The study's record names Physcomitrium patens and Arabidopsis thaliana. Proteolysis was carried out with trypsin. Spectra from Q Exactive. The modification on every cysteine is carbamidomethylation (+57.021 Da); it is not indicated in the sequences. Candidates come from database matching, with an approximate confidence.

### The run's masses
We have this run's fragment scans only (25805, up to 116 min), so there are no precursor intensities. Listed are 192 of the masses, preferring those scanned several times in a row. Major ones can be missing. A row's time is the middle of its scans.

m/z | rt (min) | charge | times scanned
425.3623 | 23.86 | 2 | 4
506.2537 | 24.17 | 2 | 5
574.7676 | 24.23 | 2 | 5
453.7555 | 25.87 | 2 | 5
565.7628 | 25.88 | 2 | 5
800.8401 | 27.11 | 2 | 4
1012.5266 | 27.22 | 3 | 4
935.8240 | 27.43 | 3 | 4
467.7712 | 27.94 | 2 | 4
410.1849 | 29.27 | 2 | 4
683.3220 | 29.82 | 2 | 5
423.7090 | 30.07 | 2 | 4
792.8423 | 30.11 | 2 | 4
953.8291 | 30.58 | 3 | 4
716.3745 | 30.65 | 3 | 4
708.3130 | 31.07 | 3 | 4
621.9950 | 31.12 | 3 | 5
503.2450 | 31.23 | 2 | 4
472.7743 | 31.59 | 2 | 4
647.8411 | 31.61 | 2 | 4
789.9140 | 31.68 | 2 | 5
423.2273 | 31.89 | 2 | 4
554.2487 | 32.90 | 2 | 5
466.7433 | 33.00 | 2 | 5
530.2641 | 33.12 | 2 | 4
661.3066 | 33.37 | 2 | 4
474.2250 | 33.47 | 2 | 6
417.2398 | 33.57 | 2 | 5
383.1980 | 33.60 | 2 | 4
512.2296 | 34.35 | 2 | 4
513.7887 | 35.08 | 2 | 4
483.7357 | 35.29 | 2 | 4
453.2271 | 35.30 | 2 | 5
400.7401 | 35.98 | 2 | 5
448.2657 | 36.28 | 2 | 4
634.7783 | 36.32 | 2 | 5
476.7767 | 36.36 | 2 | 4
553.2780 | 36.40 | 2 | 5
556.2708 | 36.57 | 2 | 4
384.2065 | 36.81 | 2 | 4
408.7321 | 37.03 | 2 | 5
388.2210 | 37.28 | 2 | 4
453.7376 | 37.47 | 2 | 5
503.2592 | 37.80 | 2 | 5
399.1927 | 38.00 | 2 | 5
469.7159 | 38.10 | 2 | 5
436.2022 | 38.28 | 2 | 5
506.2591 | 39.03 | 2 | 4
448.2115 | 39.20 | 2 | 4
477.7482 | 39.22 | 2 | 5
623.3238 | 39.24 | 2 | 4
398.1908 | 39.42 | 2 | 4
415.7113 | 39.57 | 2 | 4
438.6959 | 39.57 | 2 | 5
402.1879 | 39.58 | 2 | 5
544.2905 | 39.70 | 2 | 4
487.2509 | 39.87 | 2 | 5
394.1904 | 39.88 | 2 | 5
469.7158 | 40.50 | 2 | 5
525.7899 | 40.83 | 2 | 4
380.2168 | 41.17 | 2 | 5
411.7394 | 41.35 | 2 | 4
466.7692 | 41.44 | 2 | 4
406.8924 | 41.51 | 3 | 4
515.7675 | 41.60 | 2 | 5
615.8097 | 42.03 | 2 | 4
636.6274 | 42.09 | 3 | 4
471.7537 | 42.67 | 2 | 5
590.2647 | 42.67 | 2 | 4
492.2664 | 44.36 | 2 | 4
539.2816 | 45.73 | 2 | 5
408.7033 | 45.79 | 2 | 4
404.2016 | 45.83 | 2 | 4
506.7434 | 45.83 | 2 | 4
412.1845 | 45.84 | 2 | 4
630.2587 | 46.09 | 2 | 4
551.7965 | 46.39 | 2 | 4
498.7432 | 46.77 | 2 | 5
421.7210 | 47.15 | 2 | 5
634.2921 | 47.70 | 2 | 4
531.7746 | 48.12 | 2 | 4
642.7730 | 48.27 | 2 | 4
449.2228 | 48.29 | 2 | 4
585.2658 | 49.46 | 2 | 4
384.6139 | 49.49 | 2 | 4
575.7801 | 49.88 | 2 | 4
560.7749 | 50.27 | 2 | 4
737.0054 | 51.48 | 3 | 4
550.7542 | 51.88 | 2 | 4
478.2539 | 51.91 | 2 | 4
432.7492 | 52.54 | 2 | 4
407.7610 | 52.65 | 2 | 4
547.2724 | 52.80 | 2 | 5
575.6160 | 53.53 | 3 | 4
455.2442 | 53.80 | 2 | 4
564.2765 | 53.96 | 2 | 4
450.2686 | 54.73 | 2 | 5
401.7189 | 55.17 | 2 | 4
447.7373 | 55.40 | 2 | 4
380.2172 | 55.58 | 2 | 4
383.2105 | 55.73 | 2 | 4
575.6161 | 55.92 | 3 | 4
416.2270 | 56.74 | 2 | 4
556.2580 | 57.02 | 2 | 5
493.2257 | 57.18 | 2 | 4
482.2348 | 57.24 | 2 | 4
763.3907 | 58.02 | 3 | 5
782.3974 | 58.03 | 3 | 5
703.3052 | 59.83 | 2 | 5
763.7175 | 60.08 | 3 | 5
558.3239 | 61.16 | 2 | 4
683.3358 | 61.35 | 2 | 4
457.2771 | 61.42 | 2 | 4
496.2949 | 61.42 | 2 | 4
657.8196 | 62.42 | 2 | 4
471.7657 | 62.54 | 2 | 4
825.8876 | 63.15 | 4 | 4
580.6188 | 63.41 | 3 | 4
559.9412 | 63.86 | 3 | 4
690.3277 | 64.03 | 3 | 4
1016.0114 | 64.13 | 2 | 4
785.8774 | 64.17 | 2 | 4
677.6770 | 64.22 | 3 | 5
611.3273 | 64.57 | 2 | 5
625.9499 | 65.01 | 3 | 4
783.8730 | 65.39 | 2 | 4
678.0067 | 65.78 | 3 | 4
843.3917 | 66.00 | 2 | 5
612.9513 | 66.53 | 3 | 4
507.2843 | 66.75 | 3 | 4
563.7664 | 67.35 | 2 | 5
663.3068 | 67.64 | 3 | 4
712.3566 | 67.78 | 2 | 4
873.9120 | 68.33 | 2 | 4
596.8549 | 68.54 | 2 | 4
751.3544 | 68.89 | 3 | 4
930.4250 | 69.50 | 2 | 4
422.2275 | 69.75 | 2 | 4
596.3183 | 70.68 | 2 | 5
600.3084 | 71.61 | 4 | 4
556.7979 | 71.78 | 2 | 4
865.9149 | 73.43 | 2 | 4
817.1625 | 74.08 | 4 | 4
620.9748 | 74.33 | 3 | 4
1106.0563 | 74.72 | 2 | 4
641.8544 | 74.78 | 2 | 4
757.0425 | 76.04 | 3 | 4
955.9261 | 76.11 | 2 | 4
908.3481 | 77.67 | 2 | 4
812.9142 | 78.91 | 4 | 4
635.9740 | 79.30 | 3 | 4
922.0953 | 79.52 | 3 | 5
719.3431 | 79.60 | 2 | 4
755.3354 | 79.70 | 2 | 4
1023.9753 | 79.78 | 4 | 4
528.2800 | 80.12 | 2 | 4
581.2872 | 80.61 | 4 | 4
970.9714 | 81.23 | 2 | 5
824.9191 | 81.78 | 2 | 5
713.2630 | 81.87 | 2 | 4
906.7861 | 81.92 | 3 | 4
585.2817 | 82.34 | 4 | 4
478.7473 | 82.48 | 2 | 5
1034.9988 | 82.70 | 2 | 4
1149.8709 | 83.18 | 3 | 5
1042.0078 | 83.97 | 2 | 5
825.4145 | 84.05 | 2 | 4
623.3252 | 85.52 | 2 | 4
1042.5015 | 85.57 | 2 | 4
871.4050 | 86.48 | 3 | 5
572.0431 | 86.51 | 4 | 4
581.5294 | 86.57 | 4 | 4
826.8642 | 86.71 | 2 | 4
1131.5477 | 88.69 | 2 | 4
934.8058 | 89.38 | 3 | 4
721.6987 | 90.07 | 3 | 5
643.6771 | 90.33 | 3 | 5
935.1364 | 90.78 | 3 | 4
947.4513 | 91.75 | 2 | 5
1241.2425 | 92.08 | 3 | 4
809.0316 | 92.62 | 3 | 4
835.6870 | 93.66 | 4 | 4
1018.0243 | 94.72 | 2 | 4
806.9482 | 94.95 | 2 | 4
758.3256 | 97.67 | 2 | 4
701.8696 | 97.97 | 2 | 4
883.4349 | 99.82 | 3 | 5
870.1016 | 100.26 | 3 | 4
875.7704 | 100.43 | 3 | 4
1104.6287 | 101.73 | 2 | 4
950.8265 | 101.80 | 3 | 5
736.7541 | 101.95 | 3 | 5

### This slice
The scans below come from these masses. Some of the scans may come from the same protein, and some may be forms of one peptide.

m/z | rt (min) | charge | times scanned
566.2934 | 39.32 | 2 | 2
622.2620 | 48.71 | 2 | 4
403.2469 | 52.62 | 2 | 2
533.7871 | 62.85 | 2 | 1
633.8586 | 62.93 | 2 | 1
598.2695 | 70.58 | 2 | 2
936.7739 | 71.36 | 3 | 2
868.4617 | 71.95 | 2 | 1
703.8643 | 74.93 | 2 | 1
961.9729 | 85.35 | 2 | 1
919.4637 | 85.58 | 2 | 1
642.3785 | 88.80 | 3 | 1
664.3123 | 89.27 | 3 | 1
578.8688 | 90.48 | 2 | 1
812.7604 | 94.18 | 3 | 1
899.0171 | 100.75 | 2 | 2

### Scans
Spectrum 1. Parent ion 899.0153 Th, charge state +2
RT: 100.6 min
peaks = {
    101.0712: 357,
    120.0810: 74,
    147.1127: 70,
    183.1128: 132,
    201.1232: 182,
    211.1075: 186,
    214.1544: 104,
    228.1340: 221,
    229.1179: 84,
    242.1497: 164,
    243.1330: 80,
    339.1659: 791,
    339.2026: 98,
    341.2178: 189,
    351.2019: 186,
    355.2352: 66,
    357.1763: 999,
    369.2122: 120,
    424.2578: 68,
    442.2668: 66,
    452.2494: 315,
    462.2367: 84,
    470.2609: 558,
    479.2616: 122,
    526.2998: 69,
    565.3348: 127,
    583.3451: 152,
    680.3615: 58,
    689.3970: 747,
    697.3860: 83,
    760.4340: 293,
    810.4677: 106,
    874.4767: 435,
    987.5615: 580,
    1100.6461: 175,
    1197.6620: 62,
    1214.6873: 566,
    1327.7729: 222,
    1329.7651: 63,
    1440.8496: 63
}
Proposed peptides:
1. EVQLINIINAPLQGFK [confident]
Source protein: Uncharacterized protein (LOC112291799, A0A2K1JIX3)
Peak identities:
mz,ion
101.0712,immonium Q
120.0810,immonium F
147.1127,y1+
201.1232,a2+
211.1075,b2-H2O+
214.1544,internal QL-CO
228.1340,internal VQ
229.1179,b2+
242.1497,internal QL
339.1659,b3-H2O+
339.2026,internal PLQ
341.2178,internal VQL
351.2019,y3+
355.2352,internal QLI
357.1763,b3+
442.2668,a4+
452.2494,b4-H2O+
462.2367,y4-NH3+
470.2609,b4+
479.2616,y4+
565.3348,b5-H2O+
583.3451,b5+
680.3615,b6-NH3+
689.3970,y6+
697.3860,b6+
760.4340,y7+
810.4677,b7+
874.4767,y8+
987.5615,y9+
1100.6461,y10+
1197.6620,y11-NH3+
1214.6873,y11+
1327.7729,y12+
1440.8496,y13+

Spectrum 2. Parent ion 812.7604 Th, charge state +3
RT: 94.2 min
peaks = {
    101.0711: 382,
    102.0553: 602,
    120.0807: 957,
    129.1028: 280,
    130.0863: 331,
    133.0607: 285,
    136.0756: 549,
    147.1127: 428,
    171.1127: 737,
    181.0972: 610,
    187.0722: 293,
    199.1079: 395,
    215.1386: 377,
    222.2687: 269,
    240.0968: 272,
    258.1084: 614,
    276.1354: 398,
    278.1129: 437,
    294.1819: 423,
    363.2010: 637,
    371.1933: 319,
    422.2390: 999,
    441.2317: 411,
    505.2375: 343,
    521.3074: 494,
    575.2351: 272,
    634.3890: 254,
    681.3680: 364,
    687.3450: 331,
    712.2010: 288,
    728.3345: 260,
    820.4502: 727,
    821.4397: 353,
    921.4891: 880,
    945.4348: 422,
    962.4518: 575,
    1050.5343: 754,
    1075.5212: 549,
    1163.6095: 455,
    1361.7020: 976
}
Proposed peptides:
1. YGGINSIQEIPTLETGEIVFQK [confident]
Source protein: Large ribosomal subunit protein bL31c (LOC112281585, A0A7I4DJV1)
Peak identities:
mz,ion
101.0711,immonium Q
102.0553,immonium E
120.0807,immonium F
129.1028,y1-H2O+
130.0863,y1-NH3+
136.0756,immonium Y
147.1127,y1+
171.1127,internal GI
181.0972,internal PT-H2O
187.0722,internal GE
199.1079,internal PT
215.1386,internal TL
240.0968,internal QE-H2O
258.1084,internal QE
278.1129,b3+
371.1933,internal IQE
422.2390,y3+
441.2317,internal EIPT
505.2375,b5+
521.3074,y4+
575.2351,b6-NH3+
634.3890,y5+
681.3680,y12++
687.3450,b7-H2O+
820.4502,y7+
921.4891,y8+
945.4348,b9-NH3+
962.4518,b9+
1050.5343,y9+
1075.5212,b10+
1163.6095,y10+
1361.7020,y12+

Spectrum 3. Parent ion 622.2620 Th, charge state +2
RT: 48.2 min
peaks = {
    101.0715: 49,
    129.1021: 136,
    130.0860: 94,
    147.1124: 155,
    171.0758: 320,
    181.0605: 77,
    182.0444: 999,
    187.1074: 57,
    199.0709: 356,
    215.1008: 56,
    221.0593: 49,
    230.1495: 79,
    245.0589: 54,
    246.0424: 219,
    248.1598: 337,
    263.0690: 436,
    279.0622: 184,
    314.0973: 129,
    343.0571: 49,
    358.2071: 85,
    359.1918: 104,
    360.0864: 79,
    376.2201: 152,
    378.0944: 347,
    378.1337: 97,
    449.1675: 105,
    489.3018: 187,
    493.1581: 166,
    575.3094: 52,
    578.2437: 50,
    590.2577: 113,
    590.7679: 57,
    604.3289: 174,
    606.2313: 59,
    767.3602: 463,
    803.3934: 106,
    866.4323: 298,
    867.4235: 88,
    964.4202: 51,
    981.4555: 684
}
Proposed peptides:
1. DM(ox)DVM(diox)DLQTK [fairly confident]
Source protein: Germin-like protein (LOC112275621, A0A2K1IHT4)
Peak identities:
mz,ion
101.0715,immonium Q
129.1021,y1-H2O+
130.0860,y1-NH3+
147.1124,y1+
187.1074,internal DV-CO
199.0709,b2-CH4SO+
215.1008,internal DV
230.1495,y2-H2O+
245.0589,b2-H2O+
248.1598,y2+
263.0690,b2+
279.0622,internal M(diox)D
314.0973,b3-CH4SO+
358.2071,y3-H2O+
359.1918,y3-NH3+
360.0864,b3-H2O+
376.2201,y3+
378.0944,b3+
378.1337,internal DVM(diox)
489.3018,y4+
493.1581,internal DVM(diox)D
604.3289,y5+
767.3602,y6+
866.4323,y7+
964.4202,y8-NH3+
981.4555,y8+

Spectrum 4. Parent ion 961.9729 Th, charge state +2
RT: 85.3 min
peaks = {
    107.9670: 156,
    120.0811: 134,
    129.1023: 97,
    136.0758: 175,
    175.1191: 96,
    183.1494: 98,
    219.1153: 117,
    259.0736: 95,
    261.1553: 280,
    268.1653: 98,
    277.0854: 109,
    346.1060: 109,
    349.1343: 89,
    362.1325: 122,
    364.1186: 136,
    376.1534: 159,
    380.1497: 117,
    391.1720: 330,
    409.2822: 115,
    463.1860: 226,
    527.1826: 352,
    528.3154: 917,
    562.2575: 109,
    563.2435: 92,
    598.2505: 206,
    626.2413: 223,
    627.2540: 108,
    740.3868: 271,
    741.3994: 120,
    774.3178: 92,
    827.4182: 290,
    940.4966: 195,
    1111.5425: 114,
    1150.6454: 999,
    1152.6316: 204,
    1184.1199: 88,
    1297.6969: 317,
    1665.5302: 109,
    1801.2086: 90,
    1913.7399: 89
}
Proposed peptides:
1. YSEM(ox)VFPILSPDPAVNK [fairly confident]
Source protein: Cytochrome f (petA, Q6YXL3)
Peak identities:
mz,ion
120.0811,immonium F
129.1023,y1-H2O+
136.0758,immonium Y
259.0736,internal EM(ox)-H2O
261.1553,y2+
268.1653,internal PAV
277.0854,internal EM(ox)
362.1325,b3-H2O+
376.1534,internal EM(ox)V
380.1497,b3+
463.1860,internal SEM(ox)V
527.1826,b4+
528.3154,y5+
598.2505,a5+
626.2413,b5+
740.3868,y7+
827.4182,y8+
940.4966,y9+
1150.6454,y11+
1297.6969,y12+

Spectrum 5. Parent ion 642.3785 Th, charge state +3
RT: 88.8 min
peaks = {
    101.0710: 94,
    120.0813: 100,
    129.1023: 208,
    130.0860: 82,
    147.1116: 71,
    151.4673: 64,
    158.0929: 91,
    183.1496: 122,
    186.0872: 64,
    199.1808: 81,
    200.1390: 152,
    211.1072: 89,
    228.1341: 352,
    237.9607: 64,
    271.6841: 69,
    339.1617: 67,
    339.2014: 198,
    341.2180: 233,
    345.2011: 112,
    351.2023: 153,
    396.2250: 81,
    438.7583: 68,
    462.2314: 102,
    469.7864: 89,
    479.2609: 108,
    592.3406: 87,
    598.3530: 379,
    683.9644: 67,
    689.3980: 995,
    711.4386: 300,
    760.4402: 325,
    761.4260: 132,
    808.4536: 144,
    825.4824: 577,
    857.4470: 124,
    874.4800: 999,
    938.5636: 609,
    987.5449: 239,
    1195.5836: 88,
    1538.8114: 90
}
Compared with scan 1, this peptide measures about 128.10 Da heavier. Shared peaks include scan 1's y1+, y3+, y4+, y6+, y7+ and y8+. Shifted by that mass: that scan's b4+ to 598.3530 (b5+ here), b5+ to 711.4386 (b6+ here), b6+ to 825.4824 (b7+ here), b7+ to 938.5636 (b8+ here).
Proposed peptides:
1. KEVQLINIINAPLQGFK [confident]
Source protein: Uncharacterized protein (LOC112291799, A0A2K1JIX3)
Peak identities:
mz,ion
101.0710,immonium Q
120.0813,immonium F
129.1023,y1-H2O+
130.0860,y1-NH3+
147.1116,y1+
158.0929,internal NA-CO
186.0872,internal NA
200.1390,internal VQ-CO
228.1341,internal VQ
339.2014,b3-H2O+
341.2180,internal VQL
345.2011,y6++
351.2023,y3+
396.2250,internal INAP
462.2314,y4-NH3+
469.7864,b8++
479.2609,y4+
592.3406,y5+
598.3530,b5+
689.3980,y6+
711.4386,b6+
760.4402,y7+
808.4536,b7-NH3+
825.4824,b7+
857.4470,y8-NH3+
874.4800,y8+
938.5636,b8+

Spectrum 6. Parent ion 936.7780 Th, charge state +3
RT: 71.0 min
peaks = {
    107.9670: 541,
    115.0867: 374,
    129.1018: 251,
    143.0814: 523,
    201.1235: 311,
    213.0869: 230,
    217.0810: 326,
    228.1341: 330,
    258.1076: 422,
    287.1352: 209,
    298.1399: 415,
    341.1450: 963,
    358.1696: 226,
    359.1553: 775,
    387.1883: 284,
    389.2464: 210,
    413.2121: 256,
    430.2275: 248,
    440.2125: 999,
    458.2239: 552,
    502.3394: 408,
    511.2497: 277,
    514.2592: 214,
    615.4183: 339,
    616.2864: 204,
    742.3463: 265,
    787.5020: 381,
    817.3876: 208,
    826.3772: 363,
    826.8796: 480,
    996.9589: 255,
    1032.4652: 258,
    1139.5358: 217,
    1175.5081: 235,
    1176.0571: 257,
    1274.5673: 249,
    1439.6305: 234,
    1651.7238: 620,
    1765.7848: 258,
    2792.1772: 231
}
Proposed peptides:
1. AADTVASQANLNPDFDCDDATLLNKK picked at isotope +1 [fairly confident]
Source protein: Peptidase S8/S53 domain-containing protein (LOC112291551, A0A2K1JI70)
Peak identities:
mz,ion
115.0867,a2+
129.1018,y1-H2O+
143.0814,b2+
201.1235,internal TV
213.0869,internal PD
217.0810,internal DT
228.1341,internal NL
258.1076,b3+
287.1352,internal ASQ
341.1450,b4-H2O+
358.1696,internal ASQA
359.1553,b4+
387.1883,internal ADTV
389.2464,y3+
413.2121,internal ANLN
430.2275,a5+
440.2125,b5-H2O+
458.2239,b5+
502.3394,y4+
511.2497,b6-H2O+
615.4183,y5+
616.2864,b7+
787.5020,y7+
817.3876,y14-H2O++
826.3772,y14++
826.8796,y14++ isotope
996.9589,y17++
1139.5358,b12-NH3+
1765.7848,y15+

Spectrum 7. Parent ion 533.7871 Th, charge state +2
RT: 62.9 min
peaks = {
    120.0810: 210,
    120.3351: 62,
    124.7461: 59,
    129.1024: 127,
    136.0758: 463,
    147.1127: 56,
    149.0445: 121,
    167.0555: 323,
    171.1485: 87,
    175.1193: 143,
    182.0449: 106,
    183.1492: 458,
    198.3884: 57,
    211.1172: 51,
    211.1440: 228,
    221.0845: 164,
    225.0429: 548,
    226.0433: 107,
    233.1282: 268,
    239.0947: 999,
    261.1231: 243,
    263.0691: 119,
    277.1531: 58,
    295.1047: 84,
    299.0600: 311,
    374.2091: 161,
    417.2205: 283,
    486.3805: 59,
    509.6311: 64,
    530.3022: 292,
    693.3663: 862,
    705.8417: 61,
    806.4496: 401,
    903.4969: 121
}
Proposed peptides:
1. YPIYLGANR [confident]
Source protein: Cytochrome f (petA, Q6YXL3)
Peak identities:
mz,ion
136.0758,immonium Y
175.1193,y1+
183.1492,internal PI-CO
211.1440,internal PI
233.1282,a2+
261.1231,b2+
277.1531,internal IY
374.2091,b3+
417.2205,y4+
530.3022,y5+
693.3663,y6+
806.4496,y7+
903.4969,y8+

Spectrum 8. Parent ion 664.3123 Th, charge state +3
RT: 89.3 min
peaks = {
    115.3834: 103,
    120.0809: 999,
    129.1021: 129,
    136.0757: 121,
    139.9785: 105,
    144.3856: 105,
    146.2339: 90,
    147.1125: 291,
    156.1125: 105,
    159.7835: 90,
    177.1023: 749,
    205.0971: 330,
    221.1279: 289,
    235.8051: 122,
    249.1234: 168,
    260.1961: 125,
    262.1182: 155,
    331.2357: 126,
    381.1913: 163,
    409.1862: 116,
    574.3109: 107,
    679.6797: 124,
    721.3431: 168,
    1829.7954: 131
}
Proposed peptides:
1. GFGFITFADENAM(ox)NEAIK [fairly confident]
Source protein: RRM domain-containing protein (LOC112284810, A0A2K1KA61)
Peak identities:
mz,ion
120.0809,immonium F
129.1021,y1-H2O+
147.1125,y1+
177.1023,a2+
205.0971,b2+
221.1279,internal TF-CO
249.1234,internal TF
260.1961,y2+
262.1182,b3+
331.2357,y3+
381.1913,a4+
409.1862,b4+

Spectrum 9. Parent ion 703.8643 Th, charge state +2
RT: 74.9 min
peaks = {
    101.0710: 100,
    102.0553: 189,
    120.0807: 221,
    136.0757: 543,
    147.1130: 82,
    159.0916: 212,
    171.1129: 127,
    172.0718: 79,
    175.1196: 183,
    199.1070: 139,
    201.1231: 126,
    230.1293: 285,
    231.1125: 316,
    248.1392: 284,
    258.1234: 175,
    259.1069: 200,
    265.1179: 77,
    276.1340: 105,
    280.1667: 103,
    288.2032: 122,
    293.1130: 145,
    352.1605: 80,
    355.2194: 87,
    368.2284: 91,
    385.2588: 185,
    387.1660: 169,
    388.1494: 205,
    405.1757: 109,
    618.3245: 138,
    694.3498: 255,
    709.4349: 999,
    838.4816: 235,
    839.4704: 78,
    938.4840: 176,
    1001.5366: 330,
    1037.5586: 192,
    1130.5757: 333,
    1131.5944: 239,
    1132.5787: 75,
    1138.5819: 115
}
Proposed peptides:
1. QFEYEPNLPIR picked at isotope +1 [confident]
Source protein: Tyrosinase copper-binding domain-containing protein (LOC112292734, A0A2K1JC22)
Peak identities:
mz,ion
101.0710,a1+
102.0553,immonium E
120.0807,immonium F
136.0757,immonium Y
175.1196,y1+
248.1392,a2+
258.1234,b2-H2O+
259.1069,b2-NH3+
265.1179,internal EY-CO
276.1340,b2+
288.2032,y2+
293.1130,internal EY
355.2194,y6++
368.2284,y3-NH3+
385.2588,y3+
387.1660,b3-H2O+
388.1494,b3-NH3+
405.1757,b3+
694.3498,parent-H2O++
709.4349,y6+
838.4816,y7+
1001.5366,y8+
1130.5757,y9+

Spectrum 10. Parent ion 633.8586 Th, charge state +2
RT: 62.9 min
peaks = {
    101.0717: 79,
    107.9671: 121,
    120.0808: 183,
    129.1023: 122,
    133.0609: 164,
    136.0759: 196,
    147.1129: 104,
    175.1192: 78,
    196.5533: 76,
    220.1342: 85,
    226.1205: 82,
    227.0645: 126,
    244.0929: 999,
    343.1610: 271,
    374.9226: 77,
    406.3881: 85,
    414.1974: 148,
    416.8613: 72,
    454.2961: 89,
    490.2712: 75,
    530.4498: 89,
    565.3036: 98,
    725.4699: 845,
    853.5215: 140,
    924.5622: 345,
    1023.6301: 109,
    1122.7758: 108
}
Proposed peptides:
1. DQVAQPGAIIVR [fairly confident]
Source protein: Large ribosomal subunit protein bL27c (LOC112274372, A9T571)
Peak identities:
mz,ion
101.0717,immonium Q
175.1192,y1+
226.1205,internal QP
227.0645,b2-NH3+
244.0929,b2+
343.1610,b3+
414.1974,b4+
725.4699,y7+
853.5215,y8+
924.5622,y9+
1023.6301,y10+

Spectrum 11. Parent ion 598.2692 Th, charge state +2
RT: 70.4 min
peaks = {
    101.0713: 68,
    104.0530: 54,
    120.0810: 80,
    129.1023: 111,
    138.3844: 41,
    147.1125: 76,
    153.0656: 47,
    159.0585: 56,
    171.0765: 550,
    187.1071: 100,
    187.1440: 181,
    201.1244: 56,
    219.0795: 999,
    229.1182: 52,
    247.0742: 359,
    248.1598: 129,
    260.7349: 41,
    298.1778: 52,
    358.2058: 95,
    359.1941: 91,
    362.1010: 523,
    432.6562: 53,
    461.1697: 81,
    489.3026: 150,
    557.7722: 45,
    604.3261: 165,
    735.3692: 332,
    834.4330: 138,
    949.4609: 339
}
Compared with scan 3, this peptide measures about 47.99 Da lighter. Shared peaks include scan 3's y1+, y2+, y4+ and y5+.
Proposed peptides:
1. DMDVMDLQTK [confident]
Source protein: Germin-like protein (LOC112275621, A0A2K1IHT4)
Peak identities:
mz,ion
101.0713,immonium Q
104.0530,immonium M
129.1023,y1-H2O+
147.1125,y1+
201.1244,internal DL-CO
219.0795,a2+
229.1182,internal DL
247.0742,b2+
248.1598,y2+
358.2058,y3-H2O+
359.1941,y3-NH3+
362.1010,b3+
461.1697,b4+
489.3026,y4+
604.3261,y5+
735.3692,y6+
834.4330,y7+
949.4609,y8+

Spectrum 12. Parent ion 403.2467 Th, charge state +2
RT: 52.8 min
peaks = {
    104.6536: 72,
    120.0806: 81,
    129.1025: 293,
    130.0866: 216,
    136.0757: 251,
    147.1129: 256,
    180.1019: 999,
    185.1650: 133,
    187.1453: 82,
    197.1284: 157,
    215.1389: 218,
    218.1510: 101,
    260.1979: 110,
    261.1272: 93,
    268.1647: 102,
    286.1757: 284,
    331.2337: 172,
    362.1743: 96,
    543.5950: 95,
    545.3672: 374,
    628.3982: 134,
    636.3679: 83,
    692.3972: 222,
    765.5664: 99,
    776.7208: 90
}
Proposed peptides:
1. LM(ox)TIAIK [confident]
Source protein: Small ribosomal subunit protein bS18c (rps18, Q6YXM4)
Peak identities:
mz,ion
129.1025,y1-H2O+
130.0866,y1-NH3+
147.1129,y1+
197.1284,b2-CH4SO+
260.1979,y2+
261.1272,b2+
268.1647,internal TIA-H2O
286.1757,internal TIA
331.2337,y3+
362.1743,b3+
545.3672,y5+
692.3972,y6+

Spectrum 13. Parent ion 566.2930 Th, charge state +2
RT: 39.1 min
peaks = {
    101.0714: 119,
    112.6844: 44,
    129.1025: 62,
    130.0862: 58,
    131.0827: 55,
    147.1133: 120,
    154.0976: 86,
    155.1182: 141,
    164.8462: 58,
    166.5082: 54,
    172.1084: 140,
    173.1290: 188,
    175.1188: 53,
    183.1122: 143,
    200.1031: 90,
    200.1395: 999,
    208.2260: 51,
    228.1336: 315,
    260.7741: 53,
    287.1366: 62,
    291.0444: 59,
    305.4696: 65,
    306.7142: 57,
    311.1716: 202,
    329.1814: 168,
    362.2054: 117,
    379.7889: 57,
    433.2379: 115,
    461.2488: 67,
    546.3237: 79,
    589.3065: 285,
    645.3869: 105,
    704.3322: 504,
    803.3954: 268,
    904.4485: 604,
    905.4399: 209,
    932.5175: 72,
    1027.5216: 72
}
Proposed peptides:
1. NITVN(deam)QAQSR [confident]
Source protein: RRM domain-containing protein (LOC112284810, A0A2K1KA61)
Peak identities:
mz,ion
101.0714,immonium Q
172.1084,internal QA-CO
175.1188,y1+
200.1031,internal QA
200.1395,a2+
228.1336,b2+
287.1366,internal AQS
311.1716,b3-H2O+
329.1814,b3+
461.2488,y4+
589.3065,y5+
704.3322,y6+
803.3954,y7+
904.4485,y8+

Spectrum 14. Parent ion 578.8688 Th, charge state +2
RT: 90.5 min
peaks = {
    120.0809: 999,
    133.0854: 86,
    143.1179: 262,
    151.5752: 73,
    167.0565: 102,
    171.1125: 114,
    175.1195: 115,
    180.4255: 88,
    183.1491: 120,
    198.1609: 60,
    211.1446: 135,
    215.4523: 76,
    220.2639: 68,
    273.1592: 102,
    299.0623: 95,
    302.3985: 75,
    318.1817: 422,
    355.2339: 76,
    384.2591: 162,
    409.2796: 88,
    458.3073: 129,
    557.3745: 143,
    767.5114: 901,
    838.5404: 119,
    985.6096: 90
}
Proposed peptides:
1. GLFAPIVVIAR picked at isotope +1 [confident]
Source protein: Proton gradient regulation 5 (LOC112276988, A0A2K1IGE4)
Peak identities:
mz,ion
120.0809,immonium F
143.1179,a2+
171.1125,b2+
175.1195,y1+
183.1491,internal PI-CO
211.1446,internal PI
318.1817,b3+
384.2591,y7++
409.2796,internal PIVV
458.3073,y4+
557.3745,y5+
767.5114,y7+
838.5404,y8+
985.6096,y9+

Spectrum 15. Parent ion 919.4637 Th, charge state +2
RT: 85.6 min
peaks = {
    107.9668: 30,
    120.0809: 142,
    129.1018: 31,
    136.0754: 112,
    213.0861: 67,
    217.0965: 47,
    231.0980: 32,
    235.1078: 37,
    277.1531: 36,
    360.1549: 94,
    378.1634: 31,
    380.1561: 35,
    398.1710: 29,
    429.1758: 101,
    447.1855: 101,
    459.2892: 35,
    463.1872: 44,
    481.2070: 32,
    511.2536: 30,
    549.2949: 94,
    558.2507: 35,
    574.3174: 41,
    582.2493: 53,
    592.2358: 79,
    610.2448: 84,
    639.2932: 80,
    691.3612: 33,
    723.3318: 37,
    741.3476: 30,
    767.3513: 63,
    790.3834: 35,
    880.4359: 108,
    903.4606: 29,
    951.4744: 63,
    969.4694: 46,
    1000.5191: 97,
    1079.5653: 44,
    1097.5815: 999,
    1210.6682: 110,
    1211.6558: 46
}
Proposed peptides:
1. ETFSYLPPLTDDQIAK [confident]
Source protein: Ribulose bisphosphate carboxylase small subunit (Q9SXH1)
Peak identities:
mz,ion
120.0809,immonium F
129.1018,y1-H2O+
136.0754,immonium Y
213.0861,b2-H2O+
217.0965,internal FS-H2O
231.0980,b2+
235.1078,internal FS
277.1531,internal YL
360.1549,b3-H2O+
378.1634,b3+
380.1561,internal FSY-H2O
398.1710,internal FSY
447.1855,b4-H2O+
459.2892,y4+
511.2536,internal FSYL
549.2949,y10++
574.3174,y5+
610.2448,b5-H2O+
639.2932,internal PPLTDD
723.3318,b6-H2O+
741.3476,b6+
790.3834,y7+
903.4606,y8+
1000.5191,y9+
1079.5653,y10-H2O+
1097.5815,y10+
1210.6682,y11+

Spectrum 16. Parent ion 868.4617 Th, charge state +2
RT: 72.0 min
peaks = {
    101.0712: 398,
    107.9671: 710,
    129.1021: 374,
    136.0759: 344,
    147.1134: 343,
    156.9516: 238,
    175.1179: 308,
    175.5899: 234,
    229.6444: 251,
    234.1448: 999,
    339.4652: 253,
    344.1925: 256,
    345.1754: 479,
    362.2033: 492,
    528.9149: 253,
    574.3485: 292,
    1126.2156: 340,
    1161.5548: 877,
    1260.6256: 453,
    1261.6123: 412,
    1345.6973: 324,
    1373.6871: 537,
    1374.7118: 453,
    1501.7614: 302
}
Proposed peptides:
1. LEQAFRPFGDVIQSK picked at isotope +1 [fairly confident]
Source protein: RRM domain-containing protein (LOC112284810, A0A2K1KA61)
Peak identities:
mz,ion
101.0712,immonium Q
129.1021,y1-H2O+
147.1134,y1+
234.1448,y2+
344.1925,y3-H2O+
345.1754,y3-NH3+
362.2033,y3+
574.3485,y5+
1161.5548,b10+
1260.6256,b11+
1373.6871,b12+
1501.7614,b13+

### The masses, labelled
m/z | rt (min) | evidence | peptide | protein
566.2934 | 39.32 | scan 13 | NITVN(deam)QAQSR | RRM domain-containing protein (A0A2K1KA61)
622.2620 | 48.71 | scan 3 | DM(ox)DVM(diox)DLQTK | Germin-like protein (A0A2K1IHT4)
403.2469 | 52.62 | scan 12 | LM(ox)TIAIK | rps18
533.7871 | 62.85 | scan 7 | YPIYLGANR | petA
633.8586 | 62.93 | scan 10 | DQVAQPGAIIVR | Large ribosomal subunit protein bL27c (A9T571)
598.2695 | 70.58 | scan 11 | DMDVMDLQTK | Germin-like protein (A0A2K1IHT4)
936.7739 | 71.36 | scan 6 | AADTVASQANLNPDFDCDDATLLNKK picked at isotope +1 | Peptidase S8/S53 domain-containing protein (A0A2K1JI70)
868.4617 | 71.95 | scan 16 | LEQAFRPFGDVIQSK picked at isotope +1 | RRM domain-containing protein (A0A2K1KA61)
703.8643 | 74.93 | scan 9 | QFEYEPNLPIR picked at isotope +1 | Tyrosinase copper-binding domain-containing protein (A0A2K1JC22)
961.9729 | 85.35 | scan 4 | YSEM(ox)VFPILSPDPAVNK | petA
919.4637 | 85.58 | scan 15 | ETFSYLPPLTDDQIAK | Ribulose bisphosphate carboxylase small subunit (Q9SXH1)
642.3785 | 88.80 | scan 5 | KEVQLINIINAPLQGFK | Uncharacterized protein (A0A2K1JIX3)
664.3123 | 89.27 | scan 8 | GFGFITFADENAM(ox)NEAIK | RRM domain-containing protein (A0A2K1KA61)
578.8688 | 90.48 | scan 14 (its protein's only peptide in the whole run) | GLFAPIVVIAR picked at isotope +1 | Proton gradient regulation 5 (A0A2K1IGE4) (rests on one peptide)
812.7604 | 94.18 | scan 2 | YGGINSIQEIPTLETGEIVFQK | Large ribosomal subunit protein bL31c (A0A7I4DJV1)
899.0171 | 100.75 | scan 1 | EVQLINIINAPLQGFK | Uncharacterized protein (A0A2K1JIX3)

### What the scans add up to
- Scans 1 and 5: 2 peptides of Uncharacterized protein (LOC112291799, A0A2K1JIX3). These scans cover residues 218-234 of its 543 residues.
- Scans 4 and 7: 2 peptides of Cytochrome f (petA, Q6YXL3). These scans cover residues 158-174 and 181-189 of its 319 residues.
- Scans 8, 13 and 16: 3 peptides of RRM domain-containing protein (LOC112284810, A0A2K1KA61). These scans cover residues 21-35, 47-64 and 75-84 of its 170 residues.